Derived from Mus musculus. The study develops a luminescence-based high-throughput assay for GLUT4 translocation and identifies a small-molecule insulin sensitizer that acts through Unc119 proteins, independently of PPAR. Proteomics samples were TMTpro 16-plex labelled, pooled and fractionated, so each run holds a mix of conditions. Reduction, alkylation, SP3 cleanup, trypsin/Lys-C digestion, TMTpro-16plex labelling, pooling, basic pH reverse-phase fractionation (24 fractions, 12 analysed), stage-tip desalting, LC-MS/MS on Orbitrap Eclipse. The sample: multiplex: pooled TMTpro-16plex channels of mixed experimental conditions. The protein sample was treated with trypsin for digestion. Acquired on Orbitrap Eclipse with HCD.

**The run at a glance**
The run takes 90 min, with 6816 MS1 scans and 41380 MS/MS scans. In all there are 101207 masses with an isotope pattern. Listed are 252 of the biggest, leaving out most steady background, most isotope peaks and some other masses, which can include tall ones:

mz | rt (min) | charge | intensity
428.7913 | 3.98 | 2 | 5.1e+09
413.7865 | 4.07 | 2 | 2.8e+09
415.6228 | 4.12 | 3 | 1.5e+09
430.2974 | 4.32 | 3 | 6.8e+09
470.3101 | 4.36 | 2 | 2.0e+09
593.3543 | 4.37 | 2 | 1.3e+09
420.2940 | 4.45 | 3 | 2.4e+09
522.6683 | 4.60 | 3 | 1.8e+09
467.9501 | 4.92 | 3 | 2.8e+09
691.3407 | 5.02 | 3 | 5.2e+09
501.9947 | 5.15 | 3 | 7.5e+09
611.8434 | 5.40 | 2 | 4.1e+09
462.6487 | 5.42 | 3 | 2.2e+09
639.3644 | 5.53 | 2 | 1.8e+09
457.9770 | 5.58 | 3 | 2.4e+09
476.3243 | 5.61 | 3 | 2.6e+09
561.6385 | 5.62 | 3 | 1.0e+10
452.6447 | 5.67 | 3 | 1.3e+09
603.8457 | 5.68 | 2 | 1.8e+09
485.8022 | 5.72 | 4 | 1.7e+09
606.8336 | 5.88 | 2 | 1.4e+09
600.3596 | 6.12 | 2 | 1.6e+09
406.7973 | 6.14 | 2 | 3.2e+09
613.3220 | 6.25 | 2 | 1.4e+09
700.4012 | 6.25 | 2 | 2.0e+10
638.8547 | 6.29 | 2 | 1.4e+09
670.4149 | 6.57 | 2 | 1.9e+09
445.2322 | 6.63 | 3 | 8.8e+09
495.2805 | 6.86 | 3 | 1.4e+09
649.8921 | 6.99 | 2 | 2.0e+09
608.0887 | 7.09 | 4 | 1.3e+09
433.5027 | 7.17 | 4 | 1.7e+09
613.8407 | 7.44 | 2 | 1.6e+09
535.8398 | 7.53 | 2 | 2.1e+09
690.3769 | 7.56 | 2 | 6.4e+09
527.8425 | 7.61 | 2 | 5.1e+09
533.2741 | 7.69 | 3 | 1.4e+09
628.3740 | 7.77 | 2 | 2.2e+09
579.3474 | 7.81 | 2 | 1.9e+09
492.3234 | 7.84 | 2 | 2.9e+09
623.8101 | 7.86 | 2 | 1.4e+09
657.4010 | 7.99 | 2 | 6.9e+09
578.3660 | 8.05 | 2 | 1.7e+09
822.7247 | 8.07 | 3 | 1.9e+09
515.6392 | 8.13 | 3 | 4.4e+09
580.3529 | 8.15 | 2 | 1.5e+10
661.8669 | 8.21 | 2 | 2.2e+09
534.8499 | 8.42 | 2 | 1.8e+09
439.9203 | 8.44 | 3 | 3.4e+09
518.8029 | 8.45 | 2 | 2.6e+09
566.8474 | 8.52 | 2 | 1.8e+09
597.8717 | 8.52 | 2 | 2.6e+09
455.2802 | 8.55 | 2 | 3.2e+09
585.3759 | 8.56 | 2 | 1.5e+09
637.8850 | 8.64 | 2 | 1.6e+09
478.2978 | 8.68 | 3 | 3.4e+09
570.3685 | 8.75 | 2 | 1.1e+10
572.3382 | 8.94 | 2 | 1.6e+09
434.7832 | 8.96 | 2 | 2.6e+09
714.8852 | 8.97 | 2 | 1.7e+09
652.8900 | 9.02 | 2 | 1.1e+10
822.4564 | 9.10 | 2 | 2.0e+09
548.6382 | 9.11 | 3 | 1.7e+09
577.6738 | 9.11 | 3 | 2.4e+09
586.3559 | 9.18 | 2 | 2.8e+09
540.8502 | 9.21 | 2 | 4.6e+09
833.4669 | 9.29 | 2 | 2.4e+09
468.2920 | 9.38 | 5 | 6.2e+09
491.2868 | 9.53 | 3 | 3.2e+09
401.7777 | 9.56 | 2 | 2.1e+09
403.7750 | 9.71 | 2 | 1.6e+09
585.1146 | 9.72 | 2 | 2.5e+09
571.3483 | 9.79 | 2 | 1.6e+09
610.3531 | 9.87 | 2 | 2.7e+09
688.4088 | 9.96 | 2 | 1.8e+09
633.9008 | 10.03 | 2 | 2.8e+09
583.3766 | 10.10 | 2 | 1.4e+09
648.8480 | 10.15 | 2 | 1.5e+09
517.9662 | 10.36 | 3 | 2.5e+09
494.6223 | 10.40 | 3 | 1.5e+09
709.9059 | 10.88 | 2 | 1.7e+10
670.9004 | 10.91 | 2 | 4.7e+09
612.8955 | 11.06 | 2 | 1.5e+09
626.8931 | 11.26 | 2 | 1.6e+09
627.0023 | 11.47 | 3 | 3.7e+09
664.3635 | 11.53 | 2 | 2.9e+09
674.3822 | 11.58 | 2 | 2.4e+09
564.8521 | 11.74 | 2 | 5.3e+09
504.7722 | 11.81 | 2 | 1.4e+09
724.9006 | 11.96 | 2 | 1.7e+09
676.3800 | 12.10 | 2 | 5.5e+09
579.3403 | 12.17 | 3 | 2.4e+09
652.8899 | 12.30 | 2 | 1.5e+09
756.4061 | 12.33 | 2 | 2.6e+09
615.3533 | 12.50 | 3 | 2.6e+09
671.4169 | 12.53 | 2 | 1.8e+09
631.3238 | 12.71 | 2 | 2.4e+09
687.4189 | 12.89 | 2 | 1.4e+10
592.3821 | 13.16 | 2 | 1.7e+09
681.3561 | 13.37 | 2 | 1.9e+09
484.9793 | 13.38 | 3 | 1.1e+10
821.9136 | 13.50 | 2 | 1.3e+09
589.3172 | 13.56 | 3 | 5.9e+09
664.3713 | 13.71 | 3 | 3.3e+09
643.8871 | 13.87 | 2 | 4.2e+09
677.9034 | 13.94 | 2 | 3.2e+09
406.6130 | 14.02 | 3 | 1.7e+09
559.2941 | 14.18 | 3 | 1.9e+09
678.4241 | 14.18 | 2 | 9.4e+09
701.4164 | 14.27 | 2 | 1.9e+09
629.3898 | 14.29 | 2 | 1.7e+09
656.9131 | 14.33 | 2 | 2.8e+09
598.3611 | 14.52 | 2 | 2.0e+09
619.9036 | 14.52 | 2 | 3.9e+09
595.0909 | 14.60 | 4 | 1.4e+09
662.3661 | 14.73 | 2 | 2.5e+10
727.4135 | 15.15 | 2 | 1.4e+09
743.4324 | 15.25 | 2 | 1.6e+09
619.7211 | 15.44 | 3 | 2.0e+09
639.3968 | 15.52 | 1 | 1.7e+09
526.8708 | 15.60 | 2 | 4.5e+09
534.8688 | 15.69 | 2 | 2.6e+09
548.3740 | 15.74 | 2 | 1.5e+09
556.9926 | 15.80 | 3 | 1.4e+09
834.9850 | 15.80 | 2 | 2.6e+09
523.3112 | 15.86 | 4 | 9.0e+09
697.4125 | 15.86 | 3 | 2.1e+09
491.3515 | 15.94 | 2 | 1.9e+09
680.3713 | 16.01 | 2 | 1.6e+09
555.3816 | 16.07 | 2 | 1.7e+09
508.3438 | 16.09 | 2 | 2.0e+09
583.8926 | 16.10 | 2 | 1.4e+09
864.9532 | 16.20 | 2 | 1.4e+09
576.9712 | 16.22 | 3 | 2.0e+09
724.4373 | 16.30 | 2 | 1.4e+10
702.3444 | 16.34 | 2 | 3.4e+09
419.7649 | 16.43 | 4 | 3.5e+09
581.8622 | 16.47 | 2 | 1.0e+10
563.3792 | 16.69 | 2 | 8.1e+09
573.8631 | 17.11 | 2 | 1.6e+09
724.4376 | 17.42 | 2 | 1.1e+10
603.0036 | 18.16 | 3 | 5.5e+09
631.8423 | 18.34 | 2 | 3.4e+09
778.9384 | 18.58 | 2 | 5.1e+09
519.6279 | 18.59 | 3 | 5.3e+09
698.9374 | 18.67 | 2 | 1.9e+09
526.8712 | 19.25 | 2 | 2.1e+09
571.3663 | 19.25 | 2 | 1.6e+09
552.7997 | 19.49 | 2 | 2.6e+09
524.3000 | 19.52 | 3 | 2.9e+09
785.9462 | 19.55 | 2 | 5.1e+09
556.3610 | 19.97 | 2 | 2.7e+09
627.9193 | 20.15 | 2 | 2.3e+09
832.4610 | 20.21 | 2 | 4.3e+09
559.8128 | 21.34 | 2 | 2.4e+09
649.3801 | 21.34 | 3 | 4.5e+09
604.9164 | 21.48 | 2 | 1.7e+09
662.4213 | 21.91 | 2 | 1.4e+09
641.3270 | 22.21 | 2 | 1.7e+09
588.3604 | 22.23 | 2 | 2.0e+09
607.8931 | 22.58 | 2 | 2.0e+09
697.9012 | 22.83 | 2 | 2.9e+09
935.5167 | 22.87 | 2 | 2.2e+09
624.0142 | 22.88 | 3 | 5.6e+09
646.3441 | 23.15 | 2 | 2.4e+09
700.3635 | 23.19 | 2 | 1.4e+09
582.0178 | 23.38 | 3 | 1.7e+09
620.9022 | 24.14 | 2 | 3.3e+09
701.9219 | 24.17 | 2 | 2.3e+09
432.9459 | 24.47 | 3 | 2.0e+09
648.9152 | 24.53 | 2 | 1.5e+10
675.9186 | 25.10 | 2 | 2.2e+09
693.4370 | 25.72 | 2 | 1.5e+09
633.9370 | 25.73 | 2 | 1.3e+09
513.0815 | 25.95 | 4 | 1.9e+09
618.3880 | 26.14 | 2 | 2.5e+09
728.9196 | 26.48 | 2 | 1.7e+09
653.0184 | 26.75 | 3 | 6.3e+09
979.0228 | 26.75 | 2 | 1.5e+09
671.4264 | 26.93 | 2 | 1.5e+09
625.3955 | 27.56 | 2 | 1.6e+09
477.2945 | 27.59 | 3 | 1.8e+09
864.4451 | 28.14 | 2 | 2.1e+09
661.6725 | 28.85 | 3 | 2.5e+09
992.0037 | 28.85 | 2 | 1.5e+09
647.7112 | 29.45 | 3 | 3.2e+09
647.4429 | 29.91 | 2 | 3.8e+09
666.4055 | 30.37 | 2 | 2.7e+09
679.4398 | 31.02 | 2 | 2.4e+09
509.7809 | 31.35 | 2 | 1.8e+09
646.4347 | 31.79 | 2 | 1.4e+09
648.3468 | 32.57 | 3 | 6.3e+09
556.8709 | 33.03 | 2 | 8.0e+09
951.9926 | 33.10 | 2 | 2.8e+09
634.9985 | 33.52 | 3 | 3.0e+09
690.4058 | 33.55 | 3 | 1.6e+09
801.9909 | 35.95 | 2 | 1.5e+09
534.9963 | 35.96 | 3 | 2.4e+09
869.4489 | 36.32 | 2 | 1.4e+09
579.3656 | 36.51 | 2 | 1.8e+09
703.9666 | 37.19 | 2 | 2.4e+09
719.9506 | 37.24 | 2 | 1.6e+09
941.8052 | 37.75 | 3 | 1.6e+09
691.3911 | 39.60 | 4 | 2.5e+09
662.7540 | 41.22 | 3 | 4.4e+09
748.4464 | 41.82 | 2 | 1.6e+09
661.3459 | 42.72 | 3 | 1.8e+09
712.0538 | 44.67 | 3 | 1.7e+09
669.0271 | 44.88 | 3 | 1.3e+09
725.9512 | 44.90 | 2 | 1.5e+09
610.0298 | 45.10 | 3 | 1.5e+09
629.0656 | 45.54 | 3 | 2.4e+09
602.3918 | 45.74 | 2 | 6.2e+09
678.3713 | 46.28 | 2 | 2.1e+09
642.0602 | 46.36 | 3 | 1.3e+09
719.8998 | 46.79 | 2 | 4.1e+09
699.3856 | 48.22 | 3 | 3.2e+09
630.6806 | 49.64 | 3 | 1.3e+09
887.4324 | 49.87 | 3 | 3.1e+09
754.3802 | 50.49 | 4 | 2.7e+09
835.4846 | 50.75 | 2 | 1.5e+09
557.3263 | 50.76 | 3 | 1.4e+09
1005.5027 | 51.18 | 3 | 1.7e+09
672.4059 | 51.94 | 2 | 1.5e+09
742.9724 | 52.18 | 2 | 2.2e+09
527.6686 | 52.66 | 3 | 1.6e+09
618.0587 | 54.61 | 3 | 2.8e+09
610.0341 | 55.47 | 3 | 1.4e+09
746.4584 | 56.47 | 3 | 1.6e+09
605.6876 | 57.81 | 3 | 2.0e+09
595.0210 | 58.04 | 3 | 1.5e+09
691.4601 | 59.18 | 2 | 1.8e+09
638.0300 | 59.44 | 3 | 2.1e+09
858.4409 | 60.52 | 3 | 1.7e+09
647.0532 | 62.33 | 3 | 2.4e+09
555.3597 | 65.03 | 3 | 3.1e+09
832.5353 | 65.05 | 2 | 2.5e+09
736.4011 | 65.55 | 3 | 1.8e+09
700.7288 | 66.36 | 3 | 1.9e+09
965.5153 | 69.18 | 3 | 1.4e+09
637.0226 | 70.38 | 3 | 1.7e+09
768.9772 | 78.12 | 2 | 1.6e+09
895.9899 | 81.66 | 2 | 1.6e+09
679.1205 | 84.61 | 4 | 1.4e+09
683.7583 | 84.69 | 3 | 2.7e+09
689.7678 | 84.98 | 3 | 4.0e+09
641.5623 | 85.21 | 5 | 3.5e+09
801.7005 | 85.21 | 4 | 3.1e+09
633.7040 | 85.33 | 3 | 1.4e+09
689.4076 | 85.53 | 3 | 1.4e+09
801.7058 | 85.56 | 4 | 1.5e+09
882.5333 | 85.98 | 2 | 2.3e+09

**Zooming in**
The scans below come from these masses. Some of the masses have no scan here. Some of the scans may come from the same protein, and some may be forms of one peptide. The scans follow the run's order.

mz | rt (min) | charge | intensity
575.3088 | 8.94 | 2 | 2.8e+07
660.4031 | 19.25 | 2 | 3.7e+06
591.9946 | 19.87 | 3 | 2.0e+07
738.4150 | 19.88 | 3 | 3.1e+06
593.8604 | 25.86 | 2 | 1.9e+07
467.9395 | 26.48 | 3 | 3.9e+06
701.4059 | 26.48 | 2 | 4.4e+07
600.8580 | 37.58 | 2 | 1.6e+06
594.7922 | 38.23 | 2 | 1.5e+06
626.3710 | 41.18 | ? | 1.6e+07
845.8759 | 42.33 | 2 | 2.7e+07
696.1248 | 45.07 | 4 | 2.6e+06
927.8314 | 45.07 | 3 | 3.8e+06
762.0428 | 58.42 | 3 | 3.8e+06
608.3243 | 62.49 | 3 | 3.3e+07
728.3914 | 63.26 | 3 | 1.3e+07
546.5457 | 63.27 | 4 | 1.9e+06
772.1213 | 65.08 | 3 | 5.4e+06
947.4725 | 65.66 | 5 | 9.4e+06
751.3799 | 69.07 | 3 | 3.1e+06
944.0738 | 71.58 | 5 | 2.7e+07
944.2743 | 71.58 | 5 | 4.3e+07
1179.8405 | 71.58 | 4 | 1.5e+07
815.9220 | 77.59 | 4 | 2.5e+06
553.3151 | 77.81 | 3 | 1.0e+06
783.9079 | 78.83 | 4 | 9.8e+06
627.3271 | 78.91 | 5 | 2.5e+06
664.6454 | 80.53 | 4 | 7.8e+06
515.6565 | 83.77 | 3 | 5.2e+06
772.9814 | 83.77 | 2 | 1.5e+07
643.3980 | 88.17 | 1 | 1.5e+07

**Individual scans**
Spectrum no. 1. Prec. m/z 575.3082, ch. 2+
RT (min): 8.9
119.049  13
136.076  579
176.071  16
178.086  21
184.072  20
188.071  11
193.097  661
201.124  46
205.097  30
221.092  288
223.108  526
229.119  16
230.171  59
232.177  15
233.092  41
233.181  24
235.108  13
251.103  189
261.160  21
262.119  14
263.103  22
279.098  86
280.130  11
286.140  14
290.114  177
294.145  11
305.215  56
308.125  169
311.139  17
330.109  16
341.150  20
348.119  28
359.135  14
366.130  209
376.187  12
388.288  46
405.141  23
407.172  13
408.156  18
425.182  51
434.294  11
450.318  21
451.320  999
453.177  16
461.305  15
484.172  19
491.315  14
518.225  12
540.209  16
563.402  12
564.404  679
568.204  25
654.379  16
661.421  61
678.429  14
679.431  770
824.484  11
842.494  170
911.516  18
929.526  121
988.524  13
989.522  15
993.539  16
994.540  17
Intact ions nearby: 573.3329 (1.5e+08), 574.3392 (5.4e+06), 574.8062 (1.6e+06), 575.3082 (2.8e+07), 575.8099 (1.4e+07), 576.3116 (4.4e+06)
Match: GYSYDLK[TMTpro]
Estimated probability: 98%
From: Proteasome subunit beta type-5 (Psmb5, O55234)
Peak assignments:
y1 +K[TMTpro] 451.320
y2 +L 564.404
y3 +D 679.431
y4 +Y 842.494
y5 +S 929.526
b2 +GY 221.092
b3 +S 308.125
y1-NH3 434.294
y3-H2O 661.421
y4-H2O 824.484
y5-H2O 911.516
b3-H2O 290.114
b4-H2O 453.177
b5-H2O 568.204
a2 193.097
a3 280.130
int. DL-CO 201.124
int. YS-CO 223.108
int. DL 229.119
int. YS-H2O 233.092
int. YS 251.103
int. YD 279.098
int. SYD-H2O 348.119
int. SYD 366.130
imm(Y) 136.076
whole tag 305.215

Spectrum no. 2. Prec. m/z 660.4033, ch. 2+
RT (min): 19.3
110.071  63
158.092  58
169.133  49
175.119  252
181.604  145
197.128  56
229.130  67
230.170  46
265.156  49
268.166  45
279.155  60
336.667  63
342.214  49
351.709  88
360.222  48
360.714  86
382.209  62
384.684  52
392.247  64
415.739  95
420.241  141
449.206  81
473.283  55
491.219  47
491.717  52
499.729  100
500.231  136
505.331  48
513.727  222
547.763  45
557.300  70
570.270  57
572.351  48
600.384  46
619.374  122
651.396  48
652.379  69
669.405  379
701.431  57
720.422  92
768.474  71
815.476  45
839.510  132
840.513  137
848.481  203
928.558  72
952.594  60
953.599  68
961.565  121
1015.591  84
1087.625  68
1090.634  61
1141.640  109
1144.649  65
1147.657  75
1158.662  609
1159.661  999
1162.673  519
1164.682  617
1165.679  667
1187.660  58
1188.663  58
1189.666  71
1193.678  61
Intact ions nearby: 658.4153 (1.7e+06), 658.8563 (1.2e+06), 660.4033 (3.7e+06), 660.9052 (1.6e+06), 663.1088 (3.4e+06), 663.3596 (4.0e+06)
Match: [TMTpro]-SINTQLLAR
Estimated probability: 99%
From: Dimethyladenosine transferase (Dimt1, Q9D0D4)
Peak assignments:
y1 +R 175.119
y5 600.384
y6 +T 701.431
y7 +N 815.476
y8 +I 928.558
b1 +[TMTpro]-S 392.247
b2 +I 505.331
b3 +N 619.374
b4 +T 720.422
b5 +Q 848.481
b6 +L 961.565
y1-NH3 158.092
y2-NH3 229.130
y3-NH3 342.214
precursor-H2O++ 651.396

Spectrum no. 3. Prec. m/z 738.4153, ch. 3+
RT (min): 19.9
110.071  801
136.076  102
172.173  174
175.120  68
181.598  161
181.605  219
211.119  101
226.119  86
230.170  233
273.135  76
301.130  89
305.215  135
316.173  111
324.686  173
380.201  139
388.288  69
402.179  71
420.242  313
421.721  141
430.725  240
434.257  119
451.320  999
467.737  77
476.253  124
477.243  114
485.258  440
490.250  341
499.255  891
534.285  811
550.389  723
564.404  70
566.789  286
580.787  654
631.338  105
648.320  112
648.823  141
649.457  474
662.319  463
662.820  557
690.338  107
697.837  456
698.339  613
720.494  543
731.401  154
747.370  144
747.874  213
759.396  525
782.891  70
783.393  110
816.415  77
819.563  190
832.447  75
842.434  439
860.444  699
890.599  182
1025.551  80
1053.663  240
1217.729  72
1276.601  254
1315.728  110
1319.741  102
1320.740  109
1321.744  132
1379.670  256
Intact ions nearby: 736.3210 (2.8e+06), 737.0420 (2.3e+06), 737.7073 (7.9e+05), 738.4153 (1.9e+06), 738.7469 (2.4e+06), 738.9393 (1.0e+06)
Match: [TMTpro]-DNPQTHYYAVAVVK[TMTpro]
Estimated probability: 99%
From: Serotransferrin (TF, Q29443, Bos taurus), a common contaminant
Peak assignments:
y1 +K[TMTpro] 451.320
y2 +V 550.389
y3 +V 649.457
y4 +A 720.494
y5 +V 819.563
y6 +A 890.599
y7 +Y 1053.663
b1 +[TMTpro]-D 420.242
b2 +N 534.285
b3 +P 631.338
b4 +Q 759.396
b5 +T 860.444
b6++ +H 499.255
b7++ +Y 580.787
b8++ +Y 662.319
b9++ +A 697.837
b10++ +V 747.370
b11++ +A 782.891
b5-H2O 842.434
b6-H2O++ 490.250
a4 731.401
a5 832.447
int. PQ 226.119
int. HY-CO 273.135
int. HY 301.130
int. THY 402.179
imm(H) 110.071
imm(Y) 136.076
whole tag 305.215
b8++ 13C 662.820
b9++ 13C 698.339
b10++ 13C 747.874
b11++ 13C 783.393

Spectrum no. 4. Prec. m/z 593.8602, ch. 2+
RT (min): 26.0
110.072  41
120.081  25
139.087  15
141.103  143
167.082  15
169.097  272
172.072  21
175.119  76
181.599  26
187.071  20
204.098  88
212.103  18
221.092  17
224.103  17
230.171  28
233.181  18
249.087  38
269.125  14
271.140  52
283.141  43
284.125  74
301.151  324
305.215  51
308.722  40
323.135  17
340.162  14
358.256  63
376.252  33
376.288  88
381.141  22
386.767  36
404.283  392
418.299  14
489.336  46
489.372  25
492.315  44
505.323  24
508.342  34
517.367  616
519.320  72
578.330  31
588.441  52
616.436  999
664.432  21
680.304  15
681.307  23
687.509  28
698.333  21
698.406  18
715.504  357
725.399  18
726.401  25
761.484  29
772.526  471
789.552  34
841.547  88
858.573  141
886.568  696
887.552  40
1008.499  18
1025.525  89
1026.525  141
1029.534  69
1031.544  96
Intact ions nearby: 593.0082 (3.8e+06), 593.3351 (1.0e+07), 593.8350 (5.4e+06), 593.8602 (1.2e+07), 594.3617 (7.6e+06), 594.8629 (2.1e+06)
Match: [TMTpro]-VIVVGNPAN
Estimated probability: 99%
From: Malate dehydrogenase, cytoplasmic (Mdh1, P14152)
Peak assignments:
y2 +AN 204.098
y3 +P 301.151
b1 +[TMTpro]-V 404.283
b2 +I 517.367
b3 +V 616.436
b4 +V 715.504
b5 +G 772.526
b6 +N 886.568
y2-NH3 187.071
y3-H2O 283.141
y3-NH3 284.125
a1 376.288
a2 489.372
a3 588.441
a4 687.509
a6 858.573
int. PA-CO 141.103
int. PA 169.097
int. GN 172.072
int. NP 212.103
int. GNP 269.125
int. VGN 271.140
int. GNPA 340.162
whole tag 305.215

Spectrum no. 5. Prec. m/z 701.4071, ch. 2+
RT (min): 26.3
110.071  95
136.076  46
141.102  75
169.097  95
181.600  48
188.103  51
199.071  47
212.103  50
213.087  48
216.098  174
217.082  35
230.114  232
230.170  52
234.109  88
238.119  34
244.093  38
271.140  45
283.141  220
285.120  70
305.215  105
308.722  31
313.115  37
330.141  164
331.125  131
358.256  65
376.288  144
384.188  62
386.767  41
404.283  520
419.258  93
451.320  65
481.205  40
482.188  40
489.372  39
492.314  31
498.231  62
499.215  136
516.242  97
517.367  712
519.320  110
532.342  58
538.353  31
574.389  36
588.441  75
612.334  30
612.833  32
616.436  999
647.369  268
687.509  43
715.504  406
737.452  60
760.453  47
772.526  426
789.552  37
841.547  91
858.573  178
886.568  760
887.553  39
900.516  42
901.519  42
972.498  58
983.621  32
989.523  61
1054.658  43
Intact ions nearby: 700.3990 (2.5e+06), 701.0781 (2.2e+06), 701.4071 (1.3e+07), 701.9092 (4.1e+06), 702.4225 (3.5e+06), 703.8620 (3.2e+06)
Relative to scan 4, the neutral mass is about 215.09 Da heavier. The peaks in common include scan 4's b1, b2, b3, b4, b5 and b6. Moved by the same mass: that scan's y3 to 516.242 (y5 here).
Match: [TMTpro]-VIVVGNPANTN
Estimated probability: 99%
From: Malate dehydrogenase, cytoplasmic (Mdh1, P14152)
Peak assignments:
y2 +TN 234.109
y5 +PAN 516.242
b1 +[TMTpro]-V 404.283
b2 +I 517.367
b3 +V 616.436
b4 +V 715.504
b5 +G 772.526
b6 +N 886.568
b7 +P 983.621
b8 +A 1054.658
y2-H2O 216.098
y2-NH3 217.082
y3-H2O 330.141
y3-NH3 331.125
y5-H2O 498.231
y5-NH3 499.215
a1 376.288
a2 489.372
a3 588.441
a4 687.509
a6 858.573
int. PA-CO 141.102
int. PA 169.097
int. NP 212.103
int. VGN 271.140
int. NPA 283.141
int. PANT 384.188
whole tag 305.215

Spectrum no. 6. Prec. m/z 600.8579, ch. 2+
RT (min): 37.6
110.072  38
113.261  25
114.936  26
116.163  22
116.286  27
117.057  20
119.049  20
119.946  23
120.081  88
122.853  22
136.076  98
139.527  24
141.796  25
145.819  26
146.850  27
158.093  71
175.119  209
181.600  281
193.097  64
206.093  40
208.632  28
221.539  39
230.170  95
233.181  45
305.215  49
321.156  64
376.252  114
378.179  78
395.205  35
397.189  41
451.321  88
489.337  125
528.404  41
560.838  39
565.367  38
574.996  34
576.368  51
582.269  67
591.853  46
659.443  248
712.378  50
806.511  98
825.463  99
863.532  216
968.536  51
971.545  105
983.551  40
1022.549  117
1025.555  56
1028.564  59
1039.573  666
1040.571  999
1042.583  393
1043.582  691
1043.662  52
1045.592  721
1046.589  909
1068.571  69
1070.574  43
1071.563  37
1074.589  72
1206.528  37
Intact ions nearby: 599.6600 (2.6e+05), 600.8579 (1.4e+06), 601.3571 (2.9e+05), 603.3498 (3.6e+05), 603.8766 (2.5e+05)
Match: [TMTpro]-ALLGFGYR
Estimated probability: 99%
From: Bcl-2 homologous antagonist/killer (Bak1, O08734)
Peak assignments:
y1 +R 175.119
y3 +GY 395.205
y6 +LGF 712.378
y7 +L 825.463
b1 +[TMTpro]-A 376.252
b2 +L 489.337
b4 +LG 659.443
b5 +F 806.511
b6 +G 863.532
y1-NH3 158.093
y2-NH3 321.156
y3-NH3 378.179
y5-NH3 582.269
precursor-H2O++ 591.853
imm(F) 120.081
imm(Y) 136.076
whole tag 305.215

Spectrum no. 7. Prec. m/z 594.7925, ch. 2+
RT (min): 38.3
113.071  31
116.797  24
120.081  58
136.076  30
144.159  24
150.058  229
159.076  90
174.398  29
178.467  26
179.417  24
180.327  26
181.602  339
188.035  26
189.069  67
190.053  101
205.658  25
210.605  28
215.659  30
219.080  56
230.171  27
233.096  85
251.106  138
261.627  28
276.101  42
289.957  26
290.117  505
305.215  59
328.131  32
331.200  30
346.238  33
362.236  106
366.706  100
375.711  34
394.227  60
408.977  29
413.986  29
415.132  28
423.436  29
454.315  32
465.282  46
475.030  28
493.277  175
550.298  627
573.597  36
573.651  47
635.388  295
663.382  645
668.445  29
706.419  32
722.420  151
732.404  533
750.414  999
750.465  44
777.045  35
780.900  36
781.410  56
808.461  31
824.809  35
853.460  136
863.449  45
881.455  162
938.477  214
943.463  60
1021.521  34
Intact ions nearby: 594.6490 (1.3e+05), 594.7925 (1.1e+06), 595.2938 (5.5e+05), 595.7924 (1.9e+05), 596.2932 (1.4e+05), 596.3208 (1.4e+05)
Match: [TMTpro]-GMGLSMGTM
Estimated probability: 99%
From: Proteasome subunit beta type-5 (Psmb5, O55234)
Peak assignments:
y1 +M 150.058
y2 +T 251.106
b1 +[TMTpro]-G 362.236
b2 +M 493.277
b3 +G 550.298
b4 +L 663.382
b5 +S 750.414
b6 +M 881.455
b7 +G 938.477
y2-H2O 233.096
y3-H2O 290.117
b5-H2O 732.404
b6-H2O 863.449
b8-H2O 1021.521
a2 465.282
a4 635.388
a5 722.420
a6 853.460
int. GT 159.076
int. MG 189.069
int. SM 219.080
int. SMG 276.101
whole tag 305.215

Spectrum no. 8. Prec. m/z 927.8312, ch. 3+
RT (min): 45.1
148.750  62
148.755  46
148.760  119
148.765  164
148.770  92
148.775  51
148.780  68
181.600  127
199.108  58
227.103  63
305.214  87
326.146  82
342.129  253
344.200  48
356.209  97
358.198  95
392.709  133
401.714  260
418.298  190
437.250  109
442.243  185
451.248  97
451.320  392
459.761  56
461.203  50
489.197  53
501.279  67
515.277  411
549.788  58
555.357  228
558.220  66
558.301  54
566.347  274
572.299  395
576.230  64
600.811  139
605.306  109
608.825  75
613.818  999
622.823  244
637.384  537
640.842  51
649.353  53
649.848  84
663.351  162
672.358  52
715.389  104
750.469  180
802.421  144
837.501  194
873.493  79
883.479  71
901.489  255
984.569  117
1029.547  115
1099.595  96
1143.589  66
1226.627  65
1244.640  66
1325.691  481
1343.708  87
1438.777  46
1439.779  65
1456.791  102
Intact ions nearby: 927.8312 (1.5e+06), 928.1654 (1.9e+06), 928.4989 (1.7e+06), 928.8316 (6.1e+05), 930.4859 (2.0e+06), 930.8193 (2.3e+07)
Match: [TMTpro]-IHC[Carbamidomethyl]SVQNTVIPEDFSIADK[TMTpro]
Estimated probability: 99%
From: Dimethyladenosine transferase (Dimt1, Q9D0D4)
Peak assignments:
y1 +K[TMTpro] 451.320
y2 +D 566.347
y3 +A 637.384
y4 +I 750.469
y5 +S 837.501
y6 +F 984.569
y7 +D 1099.595
y9 +PE 1325.691
y9++ 663.351
y10 +I 1438.777
b1 +[TMTpro]-I 418.298
b2 +H 555.357
b3 +C[Carbamidomethyl] 715.389
b3++ 358.198
b4 +S 802.421
b4++ 401.714
b5 +V 901.489
b5++ 451.248
b6 +Q 1029.547
b6++ 515.277
b7 +N 1143.589
b7++ 572.299
b8 +T 1244.640
b8++ 622.823
b9 +V 1343.708
b9++ 672.358
b10 +I 1456.791
b4-H2O++ 392.709
b5-H2O 883.479
b5-H2O++ 442.243
b8-H2O 1226.627
b8-H2O++ 613.818
a5 873.493
int. PE-CO 199.108
int. PE 227.103
int. PED 342.129
int. PEDF 489.197
int. PEDFS 576.230
whole tag 305.214
y10 13C 1439.779

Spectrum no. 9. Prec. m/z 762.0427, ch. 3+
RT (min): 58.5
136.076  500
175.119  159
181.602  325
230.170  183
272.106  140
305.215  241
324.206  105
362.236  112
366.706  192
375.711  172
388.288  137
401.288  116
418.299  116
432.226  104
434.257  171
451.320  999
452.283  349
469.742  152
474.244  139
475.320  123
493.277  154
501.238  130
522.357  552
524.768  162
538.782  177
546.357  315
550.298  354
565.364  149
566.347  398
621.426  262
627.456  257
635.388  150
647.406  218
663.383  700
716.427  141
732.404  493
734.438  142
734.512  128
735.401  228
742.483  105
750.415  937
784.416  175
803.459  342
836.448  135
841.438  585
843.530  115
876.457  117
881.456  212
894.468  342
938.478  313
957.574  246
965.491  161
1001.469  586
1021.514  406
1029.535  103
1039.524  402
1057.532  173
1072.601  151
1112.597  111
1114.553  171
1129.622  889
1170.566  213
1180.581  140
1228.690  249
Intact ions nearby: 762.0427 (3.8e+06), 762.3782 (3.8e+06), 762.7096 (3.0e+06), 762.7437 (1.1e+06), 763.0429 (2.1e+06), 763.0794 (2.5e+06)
Compared with scan 7, this peptide measures about 1095.54 Da heavier. Recurring here: that scan's b1, b2, b3, b4, b5, b6 and b7.
Match: [TMTpro]-GMGLSMGTMIC[Carbamidomethyl]GW[Dioxidation]DK[TMTpro]
Estimated probability: 90%
From: Proteasome subunit beta type-5 (Psmb5, O55234)
Peak assignments:
y1 +K[TMTpro] 451.320
y2 +D 566.347
y3 +W[Dioxidation] 784.416
y4 +G 841.438
y5 +C[Carbamidomethyl] 1001.469
y5++ 501.238
y6 +I 1114.553
b1 +[TMTpro]-G 362.236
b2 +M 493.277
b3 +G 550.298
b4 +L 663.383
b5 +S 750.415
b6 +M 881.456
b7 +G 938.478
b8 +T 1039.524
b9 +M 1170.566
b5-H2O 732.404
b8-H2O 1021.514
a4 635.388
whole tag 305.215

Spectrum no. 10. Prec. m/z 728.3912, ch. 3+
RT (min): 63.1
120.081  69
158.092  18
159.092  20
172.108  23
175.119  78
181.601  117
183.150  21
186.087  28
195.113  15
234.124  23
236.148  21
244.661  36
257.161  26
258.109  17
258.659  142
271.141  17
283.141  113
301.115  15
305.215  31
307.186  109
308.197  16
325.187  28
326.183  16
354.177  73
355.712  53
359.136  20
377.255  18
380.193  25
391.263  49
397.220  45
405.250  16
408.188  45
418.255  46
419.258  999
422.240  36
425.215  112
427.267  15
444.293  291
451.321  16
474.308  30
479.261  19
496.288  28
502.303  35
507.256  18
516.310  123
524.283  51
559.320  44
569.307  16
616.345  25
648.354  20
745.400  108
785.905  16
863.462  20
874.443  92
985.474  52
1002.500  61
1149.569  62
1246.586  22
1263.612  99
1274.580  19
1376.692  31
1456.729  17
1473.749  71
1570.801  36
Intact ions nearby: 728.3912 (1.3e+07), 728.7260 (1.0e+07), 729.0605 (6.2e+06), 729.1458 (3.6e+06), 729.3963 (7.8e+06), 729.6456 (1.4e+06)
Match: [TMTpro]-NPPPPINFQEWDGLVR
Estimated probability: 99%
From: Dimethyladenosine transferase (Dimt1, Q9D0D4)
Peak assignments:
y1 +R 175.119
y4 +GLV 444.293
y5 +D 559.320
y6 +W 745.400
y7 +E 874.443
y8 +Q 1002.500
y9 +F 1149.569
y10 +N 1263.612
y11 +I 1376.692
y12 +P 1473.749
y13 +P 1570.801
y13++ 785.905
b1 +[TMTpro]-N 419.258
b2 +P 516.310
y1-NH3 158.092
y2-NH3 257.161
y4-NH3 427.267
y8-NH3 985.474
y10-NH3 1246.586
y12-NH3 1456.729
a1 391.263
int. PP 195.113
int. QE 258.109
int. PPI 308.197
int. PIN 325.187
int. WDG 359.136
int. PPPI 405.250
int. PPIN 422.240
int. PPPPI 502.303
int. PPINF 569.307
int. PPPPIN 616.345
imm(F) 120.081
imm(W) 159.092
whole tag 305.215

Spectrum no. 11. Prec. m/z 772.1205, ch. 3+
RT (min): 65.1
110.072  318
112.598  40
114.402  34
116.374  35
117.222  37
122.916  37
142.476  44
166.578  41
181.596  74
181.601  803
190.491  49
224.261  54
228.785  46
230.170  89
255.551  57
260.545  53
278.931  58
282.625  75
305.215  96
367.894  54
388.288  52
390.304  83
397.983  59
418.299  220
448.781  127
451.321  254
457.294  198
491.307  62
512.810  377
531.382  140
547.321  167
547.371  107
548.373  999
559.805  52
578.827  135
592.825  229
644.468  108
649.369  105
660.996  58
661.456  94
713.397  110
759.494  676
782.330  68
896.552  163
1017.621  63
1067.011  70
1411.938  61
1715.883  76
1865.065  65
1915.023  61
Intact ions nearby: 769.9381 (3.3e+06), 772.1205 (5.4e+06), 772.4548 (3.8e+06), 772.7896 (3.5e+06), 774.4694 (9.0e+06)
Match: [TMTpro]-LLLDHQC[Carbamidomethyl]LQDLLPK[TMTpro]
Estimated probability: 99%
From: Homocysteine-responsive endoplasmic reticulum-resident ubiquitin-like domain member 1 protein (Herpud1, Q9JJK5)
Peak assignments:
y1 +K[TMTpro] 451.321
y2 +P 548.373
y3 +L 661.456
y6 +QDL 1017.621
b1 +[TMTpro]-L 418.299
b2 +L 531.382
b3 +L 644.468
b4 +D 759.494
b5 +H 896.552
b5++ 448.781
b6++ +Q 512.810
b7++ +C[Carbamidomethyl] 592.825
b8++ +L 649.369
b9++ +Q 713.397
a1 390.304
imm(H) 110.072
whole tag 305.215

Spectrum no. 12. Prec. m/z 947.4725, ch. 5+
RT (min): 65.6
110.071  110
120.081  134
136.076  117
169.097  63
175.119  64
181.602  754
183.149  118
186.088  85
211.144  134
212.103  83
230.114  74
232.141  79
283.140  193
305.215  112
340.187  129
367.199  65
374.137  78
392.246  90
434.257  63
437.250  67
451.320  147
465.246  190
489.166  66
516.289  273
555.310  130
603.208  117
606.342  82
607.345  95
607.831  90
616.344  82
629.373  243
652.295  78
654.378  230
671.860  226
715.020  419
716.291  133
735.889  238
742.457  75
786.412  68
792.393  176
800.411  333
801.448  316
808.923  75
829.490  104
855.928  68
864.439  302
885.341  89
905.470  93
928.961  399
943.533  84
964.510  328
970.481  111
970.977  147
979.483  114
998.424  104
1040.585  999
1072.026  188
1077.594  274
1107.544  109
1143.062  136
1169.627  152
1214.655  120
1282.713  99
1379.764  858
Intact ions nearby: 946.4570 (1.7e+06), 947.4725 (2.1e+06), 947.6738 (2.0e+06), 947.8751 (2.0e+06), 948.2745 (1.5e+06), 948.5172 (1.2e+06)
Match: [TMTpro]-SYVFYLHQQEQETQGAAAPANPEM[Oxidation]DNLPLEPNSILGQVGR picked at isotope +1
Estimated probability: 80%
Other possibilities: [TMTpro]-SYVFYLHQQEQETQGAAAP[Oxidation]ANPEMDNLPLEPNSILGQVGR picked at isotope +1 (prob. 5%); [TMTpro]-SYVFYLHQQEQETQGAAAPANP[Oxidation]EMDNLPLEPNSILGQVGR picked at isotope +1 (prob. 5%)
Same sequence; the site is what is uncertain.
From: Bcl-2 homologous antagonist/killer (Bak1, O08734)
Peak assignments, taking the likeliest candidate:
y1 +R 175.119
y2 +G 232.141
y5 +GQV 516.289
y6 +L 629.373
y7 +I 742.457
y8 +S 829.490
y9 +N 943.533
y10 +P 1040.585
y11 +E 1169.627
y12 +L 1282.713
y13 +P 1379.764
b1 +[TMTpro]-S 392.246
b2 +Y 555.310
b3 +V 654.378
b4 +F 801.448
b5 +Y 964.510
b6 +L 1077.594
b7 +H 1214.655
b7++ 607.831
b8++ +Q 671.860
b9++ +Q 735.889
b10++ +E 800.411
b11++ +Q 864.439
b12++ +E 928.961
b13++ +T 979.483
b15++ +QG 1072.026
b16++ +A 1107.544
b17++ +A 1143.062
b11-NH3++ 855.928
b13-H2O++ 970.481
b13-NH3++ 970.977
int. AP 169.097
int. LP-CO 183.149
int. QG 186.088
int. LP 211.144
int. NP 212.103
int. TQ 230.114
int. PAN 283.140
int. PLE 340.187
int. PEM[Oxidation] 374.137
int. PEM[Oxidation]D 489.166
int. PEM[Oxidation]DN 603.208
int. PEM[Oxidation]DNL 716.291
imm(H) 110.071
imm(F) 120.081
imm(Y) 136.076
whole tag 305.215

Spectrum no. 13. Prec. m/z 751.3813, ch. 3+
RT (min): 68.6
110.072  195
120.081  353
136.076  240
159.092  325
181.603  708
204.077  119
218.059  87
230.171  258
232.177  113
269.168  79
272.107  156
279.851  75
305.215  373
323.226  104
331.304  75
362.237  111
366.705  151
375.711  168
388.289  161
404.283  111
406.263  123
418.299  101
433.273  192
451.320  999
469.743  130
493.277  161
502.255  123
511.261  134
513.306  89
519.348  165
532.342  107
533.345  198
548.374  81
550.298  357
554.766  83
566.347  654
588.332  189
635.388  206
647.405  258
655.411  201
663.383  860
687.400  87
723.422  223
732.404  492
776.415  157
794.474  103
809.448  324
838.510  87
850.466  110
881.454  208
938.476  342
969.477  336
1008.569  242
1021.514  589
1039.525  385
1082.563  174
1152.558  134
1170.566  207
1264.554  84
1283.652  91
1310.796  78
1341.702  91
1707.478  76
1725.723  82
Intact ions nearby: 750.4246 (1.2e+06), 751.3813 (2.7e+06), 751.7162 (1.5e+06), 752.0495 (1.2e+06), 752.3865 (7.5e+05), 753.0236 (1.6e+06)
Against scan 9, the neutral mass is about 31.98 Da lighter. The peaks in common include scan 9's b3, b4, b6, b7, b8, b9, y1 and y2. Moved by the same mass: that scan's y4 to 809.448, y5 to 969.477, y6 to 1082.563.
Match: [TMTpro]-GMGLSMGTMIC[Carbamidomethyl]GWDK[TMTpro]
Estimated probability: 99%
From: Proteasome subunit beta type-5 (Psmb5, O55234)
Peak assignments:
y1 +K[TMTpro] 451.320
y2 +D 566.347
y4 +GW 809.448
y5 +C[Carbamidomethyl] 969.477
y6 +I 1082.563
b1 +[TMTpro]-G 362.237
b2 +M 493.277
b3 +G 550.298
b4 +L 663.383
b6 +SM 881.454
b7 +G 938.476
b8 +T 1039.525
b9 +M 1170.566
b10 +I 1283.652
b5-H2O 732.404
b8-H2O 1021.514
b9-H2O 1152.558
a4 635.388
int. C[Carbamidomethyl]G 218.059
imm(W) 159.092
whole tag 305.215

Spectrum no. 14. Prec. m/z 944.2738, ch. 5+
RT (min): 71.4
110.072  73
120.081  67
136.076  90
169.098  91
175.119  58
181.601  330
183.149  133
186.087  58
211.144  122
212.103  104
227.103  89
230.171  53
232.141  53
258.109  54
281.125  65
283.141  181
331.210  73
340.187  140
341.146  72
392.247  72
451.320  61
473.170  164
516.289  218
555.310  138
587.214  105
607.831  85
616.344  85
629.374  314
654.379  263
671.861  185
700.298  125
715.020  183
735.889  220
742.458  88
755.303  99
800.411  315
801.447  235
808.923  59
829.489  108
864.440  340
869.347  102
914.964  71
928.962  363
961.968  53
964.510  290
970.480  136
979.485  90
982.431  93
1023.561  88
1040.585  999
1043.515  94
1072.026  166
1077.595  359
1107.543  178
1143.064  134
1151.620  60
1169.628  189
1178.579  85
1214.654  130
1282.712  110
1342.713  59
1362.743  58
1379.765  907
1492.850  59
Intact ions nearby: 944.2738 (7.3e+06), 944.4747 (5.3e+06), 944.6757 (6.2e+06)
Match: [TMTpro]-SYVFYLHQQEQETQGAAAPANPEMDNLPLEPNSILGQVGR picked at isotope +1
Estimated probability: 95%
From: Bcl-2 homologous antagonist/killer (Bak1, O08734)
Peak assignments:
y1 +R 175.119
y2 +G 232.141
y3 +V 331.210
y5 +GQ 516.289
y6 +L 629.374
y7 +I 742.458
y8 +S 829.489
y10 +PN 1040.585
y11 +E 1169.628
y12 +L 1282.712
y13 +P 1379.765
y14 +L 1492.850
b1 +[TMTpro]-S 392.247
b2 +Y 555.310
b3 +V 654.379
b4 +F 801.447
b5 +Y 964.510
b6 +L 1077.595
b7 +H 1214.654
b7++ 607.831
b8 +Q 1342.713
b8++ 671.861
b9++ +Q 735.889
b10++ +E 800.411
b11++ +Q 864.440
b12++ +E 928.962
b13++ +T 979.485
b14++ +Q 1043.515
b15++ +G 1072.026
b16++ +A 1107.543
b17++ +A 1143.064
b18++ +A 1178.579
y10-NH3 1023.561
y11-H2O 1151.620
y13-NH3 1362.743
b13-H2O++ 970.480
int. AP 169.098
int. LP-CO 183.149
int. QG 186.087
int. LP 211.144
int. NP 212.103
int. PE 227.103
int. QE 258.109
int. PAN 283.141
int. PLE 340.187
int. NPE 341.146
int. PEMD 473.170
int. PEMDN 587.214
int. PEMDNL 700.298
imm(H) 110.072
imm(F) 120.081
imm(Y) 136.076

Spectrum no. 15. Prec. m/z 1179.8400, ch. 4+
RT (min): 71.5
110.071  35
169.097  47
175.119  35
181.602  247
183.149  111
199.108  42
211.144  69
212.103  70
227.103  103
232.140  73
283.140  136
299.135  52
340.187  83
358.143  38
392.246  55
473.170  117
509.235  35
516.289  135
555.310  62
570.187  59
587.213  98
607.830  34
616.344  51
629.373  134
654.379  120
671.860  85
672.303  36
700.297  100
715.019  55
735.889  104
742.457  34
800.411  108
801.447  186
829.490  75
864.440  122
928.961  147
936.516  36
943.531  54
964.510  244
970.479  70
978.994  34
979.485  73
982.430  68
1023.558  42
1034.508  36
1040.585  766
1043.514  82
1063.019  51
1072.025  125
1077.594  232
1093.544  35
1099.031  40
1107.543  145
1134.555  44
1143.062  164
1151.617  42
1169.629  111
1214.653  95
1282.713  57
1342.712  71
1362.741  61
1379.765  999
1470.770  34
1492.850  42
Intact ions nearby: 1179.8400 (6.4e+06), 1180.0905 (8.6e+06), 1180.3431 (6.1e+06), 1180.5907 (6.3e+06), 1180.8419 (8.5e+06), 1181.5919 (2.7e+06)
Match: [TMTpro]-SYVFYLHQQEQETQGAAAPANPEMDNLPLEPNSILGQVGR
Estimated probability: 99%
From: Bcl-2 homologous antagonist/killer (Bak1, O08734)
Peak assignments:
y1 +R 175.119
y2 +G 232.140
y5 +GQV 516.289
y6 +L 629.373
y7 +I 742.457
y8 +S 829.490
y9 +N 943.531
y10 +P 1040.585
y11 +E 1169.629
y12 +L 1282.713
y13 +P 1379.765
y14 +L 1492.850
b1 +[TMTpro]-S 392.246
b2 +Y 555.310
b3 +V 654.379
b4 +F 801.447
b5 +Y 964.510
b6 +L 1077.594
b7 +H 1214.653
b7++ 607.830
b8 +Q 1342.712
b8++ 671.860
b9 +Q 1470.770
b9++ 735.889
b10++ +E 800.411
b11++ +Q 864.440
b12++ +E 928.961
b13++ +T 979.485
b14++ +Q 1043.514
b15++ +G 1072.025
b16++ +A 1107.543
b17++ +A 1143.062
y10-NH3 1023.558
y11-H2O 1151.617
y13-NH3 1362.741
b13-H2O++ 970.479
b14-H2O++ 1034.508
b15-H2O++ 1063.019
b16-NH3++ 1099.031
b17-NH3++ 1134.555
a5 936.516
int. AP 169.097
int. LP-CO 183.149
int. PE-CO 199.108
int. LP 211.144
int. NP 212.103
int. PE 227.103
int. PAN 283.140
int. PNS 299.135
int. PLE 340.187
int. PEM 358.143
int. PEMD 473.170
int. PANPE 509.235
int. PEMDN 587.213
int. PEMDNL 700.297
imm(H) 110.071

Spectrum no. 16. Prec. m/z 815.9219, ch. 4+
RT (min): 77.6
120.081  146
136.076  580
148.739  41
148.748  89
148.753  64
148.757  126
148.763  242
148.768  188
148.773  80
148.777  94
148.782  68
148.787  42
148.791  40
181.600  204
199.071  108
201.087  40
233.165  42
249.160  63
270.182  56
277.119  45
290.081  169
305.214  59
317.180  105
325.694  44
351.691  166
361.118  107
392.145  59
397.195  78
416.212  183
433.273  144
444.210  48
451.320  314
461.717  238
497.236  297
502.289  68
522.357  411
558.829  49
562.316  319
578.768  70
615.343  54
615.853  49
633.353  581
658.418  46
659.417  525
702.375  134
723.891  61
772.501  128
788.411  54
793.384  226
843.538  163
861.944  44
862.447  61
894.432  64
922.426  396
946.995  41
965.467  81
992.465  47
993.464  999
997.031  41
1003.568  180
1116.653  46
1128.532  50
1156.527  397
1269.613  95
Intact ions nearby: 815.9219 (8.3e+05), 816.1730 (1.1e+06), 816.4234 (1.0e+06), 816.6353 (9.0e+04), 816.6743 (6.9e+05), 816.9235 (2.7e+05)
Match: [TMTpro]-QEAC[Carbamidomethyl]EAYLVGLFEDTNLC[Carbamidomethyl]AIHAK[TMTpro]
Estimated probability: 99%
From: Histone H3.1 (H3c1, P68433)
Peak assignments:
y1 +K[TMTpro] 451.320
y2 +A 522.357
y3 +H 659.417
y4 +I 772.501
y5 +A 843.538
y6 +C[Carbamidomethyl] 1003.568
y6++ 502.289
y7 +L 1116.653
y7++ 558.829
y8++ +N 615.853
y10++ +DT 723.891
y11++ +E 788.411
y12++ +F 861.944
y14++ +GL 946.995
b1 +[TMTpro]-Q 433.273
b2 +E 562.316
b3 +A 633.353
b4 +C[Carbamidomethyl] 793.384
b5 +E 922.426
b6 +A 993.464
b7 +Y 1156.527
b8 +L 1269.613
b3-H2O 615.343
a5 894.432
a6 965.467
a7 1128.532
int. EA 201.087
int. LVG 270.182
int. FE 277.119
int. C[Carbamidomethyl]E 290.081
int. EAC[Carbamidomethyl] 361.118
int. FED 392.145
int. DTNL 444.210
imm(F) 120.081
imm(Y) 136.076
whole tag 305.214
y12++ 13C 862.447

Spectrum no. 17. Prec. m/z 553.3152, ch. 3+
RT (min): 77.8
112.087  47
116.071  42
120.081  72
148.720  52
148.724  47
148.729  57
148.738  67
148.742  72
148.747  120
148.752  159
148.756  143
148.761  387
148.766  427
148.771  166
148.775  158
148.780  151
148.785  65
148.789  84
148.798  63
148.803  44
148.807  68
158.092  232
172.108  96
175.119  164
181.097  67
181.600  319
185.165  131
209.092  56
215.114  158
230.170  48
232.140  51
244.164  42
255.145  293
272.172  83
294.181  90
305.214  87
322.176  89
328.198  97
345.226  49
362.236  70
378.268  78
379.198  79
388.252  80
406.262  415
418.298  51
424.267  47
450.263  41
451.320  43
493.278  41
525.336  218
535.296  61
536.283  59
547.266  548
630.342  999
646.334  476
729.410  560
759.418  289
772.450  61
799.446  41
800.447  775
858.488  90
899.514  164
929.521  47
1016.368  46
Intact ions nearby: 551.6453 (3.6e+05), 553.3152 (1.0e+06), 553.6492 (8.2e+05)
Match: [TMTpro]-D[Dehydrated]LDVAVLVGSMPR
Estimated probability: 45%
Other possibilities: [TMTpro]-DLD[Dehydrated]VAVLVGSMPR (prob. 45%)
Same sequence; the site is what is uncertain.
From: Malate dehydrogenase, cytoplasmic (Mdh1, P14152)
Peak assignments, taking the likeliest candidate:
y1 +R 175.119
y2 +P 272.172
y5 +GSM 547.266
y6 +V 646.334
y7 +L 759.418
y8 +V 858.488
y9 +A 929.521
b3 +[TMTpro]-D[Dehydrated]LD 630.342
b4 +V 729.410
b5 +A 800.447
b6 +V 899.514
y1-NH3 158.092
y2-NH3 255.145
a5 772.450
imm(R-NH3) 112.087
whole tag 305.214

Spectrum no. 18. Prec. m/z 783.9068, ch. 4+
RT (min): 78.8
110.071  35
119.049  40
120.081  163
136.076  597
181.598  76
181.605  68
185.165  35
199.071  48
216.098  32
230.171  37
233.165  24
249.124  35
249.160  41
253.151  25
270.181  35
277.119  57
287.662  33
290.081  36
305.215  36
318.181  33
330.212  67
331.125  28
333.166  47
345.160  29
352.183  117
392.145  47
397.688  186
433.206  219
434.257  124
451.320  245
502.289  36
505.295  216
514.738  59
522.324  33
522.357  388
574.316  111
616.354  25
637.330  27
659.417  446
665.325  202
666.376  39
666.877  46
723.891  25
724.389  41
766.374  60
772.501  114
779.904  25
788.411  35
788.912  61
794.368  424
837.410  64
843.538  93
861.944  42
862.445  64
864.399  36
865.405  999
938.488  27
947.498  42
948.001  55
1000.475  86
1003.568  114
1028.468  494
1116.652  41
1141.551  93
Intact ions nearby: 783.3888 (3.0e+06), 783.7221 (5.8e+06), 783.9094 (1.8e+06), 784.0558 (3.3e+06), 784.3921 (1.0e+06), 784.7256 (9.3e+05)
Against scan 16, this peptide measures about 128.06 Da lighter. Recurring here: scan 16's y4, y5, y6, y6++, y7, y10++, y11++ and y12++. Shifted by that mass: scan 16's b2 to 434.257 (b1 here), b3 to 505.295 (b2 here), b4 to 665.325 (b3 here), b5 to 794.368 (b4 here), b6 to 865.405 (b5 here).
Match: [TMTpro]-EAC[Carbamidomethyl]EAYLVGLFEDTNLC[Carbamidomethyl]AIHAK[TMTpro]
Estimated probability: 99%
From: Histone H3.1 (H3c1, P68433)
Peak assignments:
y1 +K[TMTpro] 451.320
y2 +A 522.357
y3 +H 659.417
y3++ 330.212
y4 +I 772.501
y5 +A 843.538
y6 +C[Carbamidomethyl] 1003.568
y6++ 502.289
y7 +L 1116.652
y9++ +TN 666.376
y10++ +D 723.891
y11++ +E 788.411
y12++ +F 861.944
b1 +[TMTpro]-E 434.257
b2 +A 505.295
b3 +C[Carbamidomethyl] 665.325
b4 +E 794.368
b5 +A 865.405
b6 +Y 1028.468
b7 +L 1141.551
y11-NH3++ 779.904
y14-NH3++ 938.488
a3 637.330
a4 766.374
a5 837.410
a6 1000.475
int. TN 216.098
int. FE-CO 249.124
int. LVG 270.181
int. FE 277.119
int. C[Carbamidomethyl]E 290.081
int. GLF 318.181
int. DTN 331.125
int. LC[Carbamidomethyl]A 345.160
int. FED 392.145
imm(H) 110.071
imm(F) 120.081
imm(Y) 136.076
whole tag 305.215
y9++ 13C 666.877
y10++ 13C 724.389
y11++ 13C 788.912
y12++ 13C 862.445

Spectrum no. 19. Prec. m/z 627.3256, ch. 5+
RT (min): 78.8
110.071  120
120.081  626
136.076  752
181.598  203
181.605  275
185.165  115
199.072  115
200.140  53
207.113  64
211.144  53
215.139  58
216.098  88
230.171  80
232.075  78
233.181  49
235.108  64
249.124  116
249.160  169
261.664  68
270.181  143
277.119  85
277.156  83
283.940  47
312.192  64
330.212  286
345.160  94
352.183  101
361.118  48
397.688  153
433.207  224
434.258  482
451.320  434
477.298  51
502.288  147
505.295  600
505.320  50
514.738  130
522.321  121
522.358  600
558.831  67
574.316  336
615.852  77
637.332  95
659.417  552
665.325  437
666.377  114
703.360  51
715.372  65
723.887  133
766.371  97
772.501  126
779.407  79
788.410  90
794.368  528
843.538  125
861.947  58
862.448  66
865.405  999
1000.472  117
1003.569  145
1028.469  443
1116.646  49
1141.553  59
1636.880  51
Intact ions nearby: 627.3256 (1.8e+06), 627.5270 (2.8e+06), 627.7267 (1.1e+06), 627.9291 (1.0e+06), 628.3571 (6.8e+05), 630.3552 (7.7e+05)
The same neutral mass as scan 18, in a different charge state and at about the same time. Shared peaks include that scan's y5, y6, y6++, y7, y9++, y10++, y11++ and y12++.
Match: [TMTpro]-EAC[Carbamidomethyl]EAYLVGLFEDTNLC[Carbamidomethyl]AIHAK[TMTpro]
Estimated probability: 99%
From: Histone H3.1 (H3c1, P68433)
Peak assignments:
y1 +K[TMTpro] 451.320
y2 +A 522.358
y3 +H 659.417
y3++ 330.212
y4 +I 772.501
y5 +A 843.538
y6 +C[Carbamidomethyl] 1003.569
y6++ 502.288
y7 +L 1116.646
y7++ 558.831
y8++ +N 615.852
y9++ +T 666.377
y10++ +D 723.887
y11++ +E 788.410
y12++ +F 861.947
b1 +[TMTpro]-E 434.258
b2 +A 505.295
b3 +C[Carbamidomethyl] 665.325
b4 +E 794.368
b5 +A 865.405
b6 +Y 1028.469
b7 +L 1141.553
y10-NH3++ 715.372
y11-H2O++ 779.407
a2 477.298
a3 637.332
a4 766.371
a6 1000.472
int. AY-CO 207.113
int. TN 216.098
int. AC[Carbamidomethyl] 232.075
int. AY 235.108
int. FE-CO 249.124
int. YL-CO 249.160
int. LVG 270.181
int. FE 277.119
int. YL 277.156
int. LC[Carbamidomethyl]A 345.160
int. AC[Carbamidomethyl]E 361.118
imm(H) 110.071
imm(F) 120.081
imm(Y) 136.076
y12++ 13C 862.448

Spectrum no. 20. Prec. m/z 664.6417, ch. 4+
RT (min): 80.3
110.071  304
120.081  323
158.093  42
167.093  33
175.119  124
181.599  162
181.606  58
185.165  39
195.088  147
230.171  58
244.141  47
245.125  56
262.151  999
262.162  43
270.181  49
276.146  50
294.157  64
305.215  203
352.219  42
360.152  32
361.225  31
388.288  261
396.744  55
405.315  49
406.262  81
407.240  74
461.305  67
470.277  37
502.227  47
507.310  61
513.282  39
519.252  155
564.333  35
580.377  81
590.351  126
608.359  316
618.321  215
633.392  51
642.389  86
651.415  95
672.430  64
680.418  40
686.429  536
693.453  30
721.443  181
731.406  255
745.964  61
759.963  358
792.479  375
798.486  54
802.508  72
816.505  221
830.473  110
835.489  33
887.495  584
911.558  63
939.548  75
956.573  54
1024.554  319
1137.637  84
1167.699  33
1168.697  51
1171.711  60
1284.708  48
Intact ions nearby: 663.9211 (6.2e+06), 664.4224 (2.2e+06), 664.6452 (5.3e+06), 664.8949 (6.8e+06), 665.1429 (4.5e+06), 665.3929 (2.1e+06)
Match: [TMTpro]-TTTLAFK[TMTpro]FLHGVIVAADSR
Estimated probability: 99%
From: Proteasome subunit beta type-5 (Psmb5, O55234)
Peak assignments:
y1 +R 175.119
y2 +S 262.151
y5 +AAD 519.252
y6 +V 618.321
y7 +I 731.406
y8 +V 830.473
y9 +G 887.495
y10 +H 1024.554
y11 +L 1137.637
y12 +F 1284.708
b1 +[TMTpro]-T 406.262
b2 +T 507.310
b3 +T 608.359
b4 +L 721.443
b5 +A 792.479
b6 +F 939.548
b7++ +K[TMTpro] 686.429
b8++ +F 759.963
b9++ +L 816.505
b12+++ +HGV 642.389
y1-NH3 158.093
y2-H2O 244.141
y2-NH3 245.125
y3-NH3 360.152
y5-NH3 502.227
a6 911.558
int. HG-CO 167.093
int. HG 195.088
int. GVI 270.181
int. HGV 294.157
int. LHGV 407.240
int. FK[TMTpro] 580.377
int. AFK[TMTpro] 651.415
int. AFK[TMTpro]F 798.486
imm(H) 110.071
imm(F) 120.081
whole tag 305.215

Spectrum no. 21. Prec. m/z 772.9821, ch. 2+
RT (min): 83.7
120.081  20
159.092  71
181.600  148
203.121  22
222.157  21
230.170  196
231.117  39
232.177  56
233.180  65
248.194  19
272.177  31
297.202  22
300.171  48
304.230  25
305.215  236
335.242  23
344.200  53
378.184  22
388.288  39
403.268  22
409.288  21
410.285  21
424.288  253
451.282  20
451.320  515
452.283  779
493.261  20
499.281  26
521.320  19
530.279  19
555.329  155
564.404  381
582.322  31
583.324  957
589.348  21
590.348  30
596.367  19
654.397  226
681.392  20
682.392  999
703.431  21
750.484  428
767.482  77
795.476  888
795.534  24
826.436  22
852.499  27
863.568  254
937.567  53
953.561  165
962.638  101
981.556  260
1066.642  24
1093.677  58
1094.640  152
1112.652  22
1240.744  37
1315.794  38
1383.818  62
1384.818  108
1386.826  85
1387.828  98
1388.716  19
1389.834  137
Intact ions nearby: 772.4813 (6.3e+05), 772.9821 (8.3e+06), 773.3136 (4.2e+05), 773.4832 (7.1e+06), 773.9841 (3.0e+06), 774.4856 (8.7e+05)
Match: [TMTpro]-FMVLWLK[TMTpro]
Estimated probability: 99%
From: Chloride intracellular channel protein 1 (Clic1, Q9Z1Q5)
Peak assignments:
y1 +K[TMTpro] 451.320
y2 +L 564.404
y3 +W 750.484
y4 +L 863.568
y5 +V 962.638
y6 +M 1093.677
b1 +[TMTpro]-F 452.283
b2 +M 583.324
b3 +V 682.392
b4 +L 795.476
b5 +W 981.556
b6 +L 1094.640
a1 424.288
a2 555.329
a3 654.397
a4 767.482
a5 953.561
a6 1066.642
int. MV-CO 203.121
int. MV 231.117
int. LW-CO 272.177
int. LW 300.171
int. MVL 344.200
int. MVLW 530.279
imm(F) 120.081
imm(W) 159.092
whole tag 305.215

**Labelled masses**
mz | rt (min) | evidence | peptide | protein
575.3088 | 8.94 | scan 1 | GYSYDLK[TMTpro] | Psmb5
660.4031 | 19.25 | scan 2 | [TMTpro]-SINTQLLAR | Dimt1
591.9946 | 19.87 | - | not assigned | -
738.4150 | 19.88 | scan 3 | [TMTpro]-DNPQTHYYAVAVVK[TMTpro] | TF of Bos taurus, a contaminant
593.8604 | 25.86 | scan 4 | [TMTpro]-VIVVGNPAN | Mdh1
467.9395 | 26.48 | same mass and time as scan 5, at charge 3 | [TMTpro]-VIVVGNPANTN | Mdh1
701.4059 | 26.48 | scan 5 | [TMTpro]-VIVVGNPANTN | Mdh1
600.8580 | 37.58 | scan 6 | [TMTpro]-ALLGFGYR | Bak1
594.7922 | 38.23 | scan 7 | [TMTpro]-GMGLSMGTM | Psmb5
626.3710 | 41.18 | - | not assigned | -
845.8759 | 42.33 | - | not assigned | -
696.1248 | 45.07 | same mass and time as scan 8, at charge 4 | [TMTpro]-IHC[Carbamidomethyl]SVQNTVIPEDFSIADK[TMTpro] | Dimt1
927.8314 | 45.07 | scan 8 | [TMTpro]-IHC[Carbamidomethyl]SVQNTVIPEDFSIADK[TMTpro] | Dimt1
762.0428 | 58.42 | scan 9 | [TMTpro]-GMGLSMGTMIC[Carbamidomethyl]GW[Dioxidation]DK[TMTpro] | Psmb5
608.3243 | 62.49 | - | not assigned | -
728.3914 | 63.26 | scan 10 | [TMTpro]-NPPPPINFQEWDGLVR | Dimt1
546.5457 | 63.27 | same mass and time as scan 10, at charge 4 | [TMTpro]-NPPPPINFQEWDGLVR | Dimt1
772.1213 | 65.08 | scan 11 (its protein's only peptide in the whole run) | [TMTpro]-LLLDHQC[Carbamidomethyl]LQDLLPK[TMTpro] | Herpud1 (rests on one peptide)
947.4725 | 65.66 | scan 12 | [TMTpro]-SYVFYLHQQEQETQGAAAPANPEM[Oxidation]DNLPLEPNSILGQVGR picked at isotope +1 (site uncertain) | Bak1
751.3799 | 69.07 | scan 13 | [TMTpro]-GMGLSMGTMIC[Carbamidomethyl]GWDK[TMTpro] | Psmb5
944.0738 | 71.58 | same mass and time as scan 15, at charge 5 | [TMTpro]-SYVFYLHQQEQETQGAAAPANPEMDNLPLEPNSILGQVGR | Bak1
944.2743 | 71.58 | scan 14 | [TMTpro]-SYVFYLHQQEQETQGAAAPANPEMDNLPLEPNSILGQVGR picked at isotope +1 | Bak1
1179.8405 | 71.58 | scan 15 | [TMTpro]-SYVFYLHQQEQETQGAAAPANPEMDNLPLEPNSILGQVGR | Bak1
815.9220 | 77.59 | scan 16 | [TMTpro]-QEAC[Carbamidomethyl]EAYLVGLFEDTNLC[Carbamidomethyl]AIHAK[TMTpro] | H3c1
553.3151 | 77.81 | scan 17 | [TMTpro]-D[Dehydrated]LDVAVLVGSMPR (site uncertain) | Mdh1
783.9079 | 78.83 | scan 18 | [TMTpro]-EAC[Carbamidomethyl]EAYLVGLFEDTNLC[Carbamidomethyl]AIHAK[TMTpro] | H3c1
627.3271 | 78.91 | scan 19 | [TMTpro]-EAC[Carbamidomethyl]EAYLVGLFEDTNLC[Carbamidomethyl]AIHAK[TMTpro] | H3c1
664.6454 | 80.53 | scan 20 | [TMTpro]-TTTLAFK[TMTpro]FLHGVIVAADSR | Psmb5
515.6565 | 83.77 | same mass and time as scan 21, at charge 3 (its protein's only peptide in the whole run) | [TMTpro]-FMVLWLK[TMTpro] | Clic1 (rests on one peptide)
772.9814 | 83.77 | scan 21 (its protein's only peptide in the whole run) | [TMTpro]-FMVLWLK[TMTpro] | Clic1 (rests on one peptide)
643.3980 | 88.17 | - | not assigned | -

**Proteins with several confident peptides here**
- Scans 1, 7, 9, 13 and 20: 4 peptides of Proteasome subunit beta type-5 (Psmb5, O55234). These scans cover residues 60-78, 151-165 and 201-207 of its 264 residues.
- Scans 2, 8 and 10: 3 peptides of Dimethyladenosine transferase (Dimt1, Q9D0D4). These scans cover residues 176-184, 213-228 and 257-275 of its 313 residues.
- Scans 4, 5 and 17: 3 peptides of Malate dehydrogenase, cytoplasmic (Mdh1, P14152). These scans cover residues 80-92 and 126-136 of its 334 residues.
- Scans 6, 12, 14 and 15: 2 peptides of Bcl-2 homologous antagonist/killer (Bak1, O08734). These scans cover residues 35-74 and 128-135 of its 209 residues.
- Scans 16, 18 and 19: 2 peptides of Histone H3.1 (H3c1, P68433). These scans cover residues 94-116 of its 136 residues.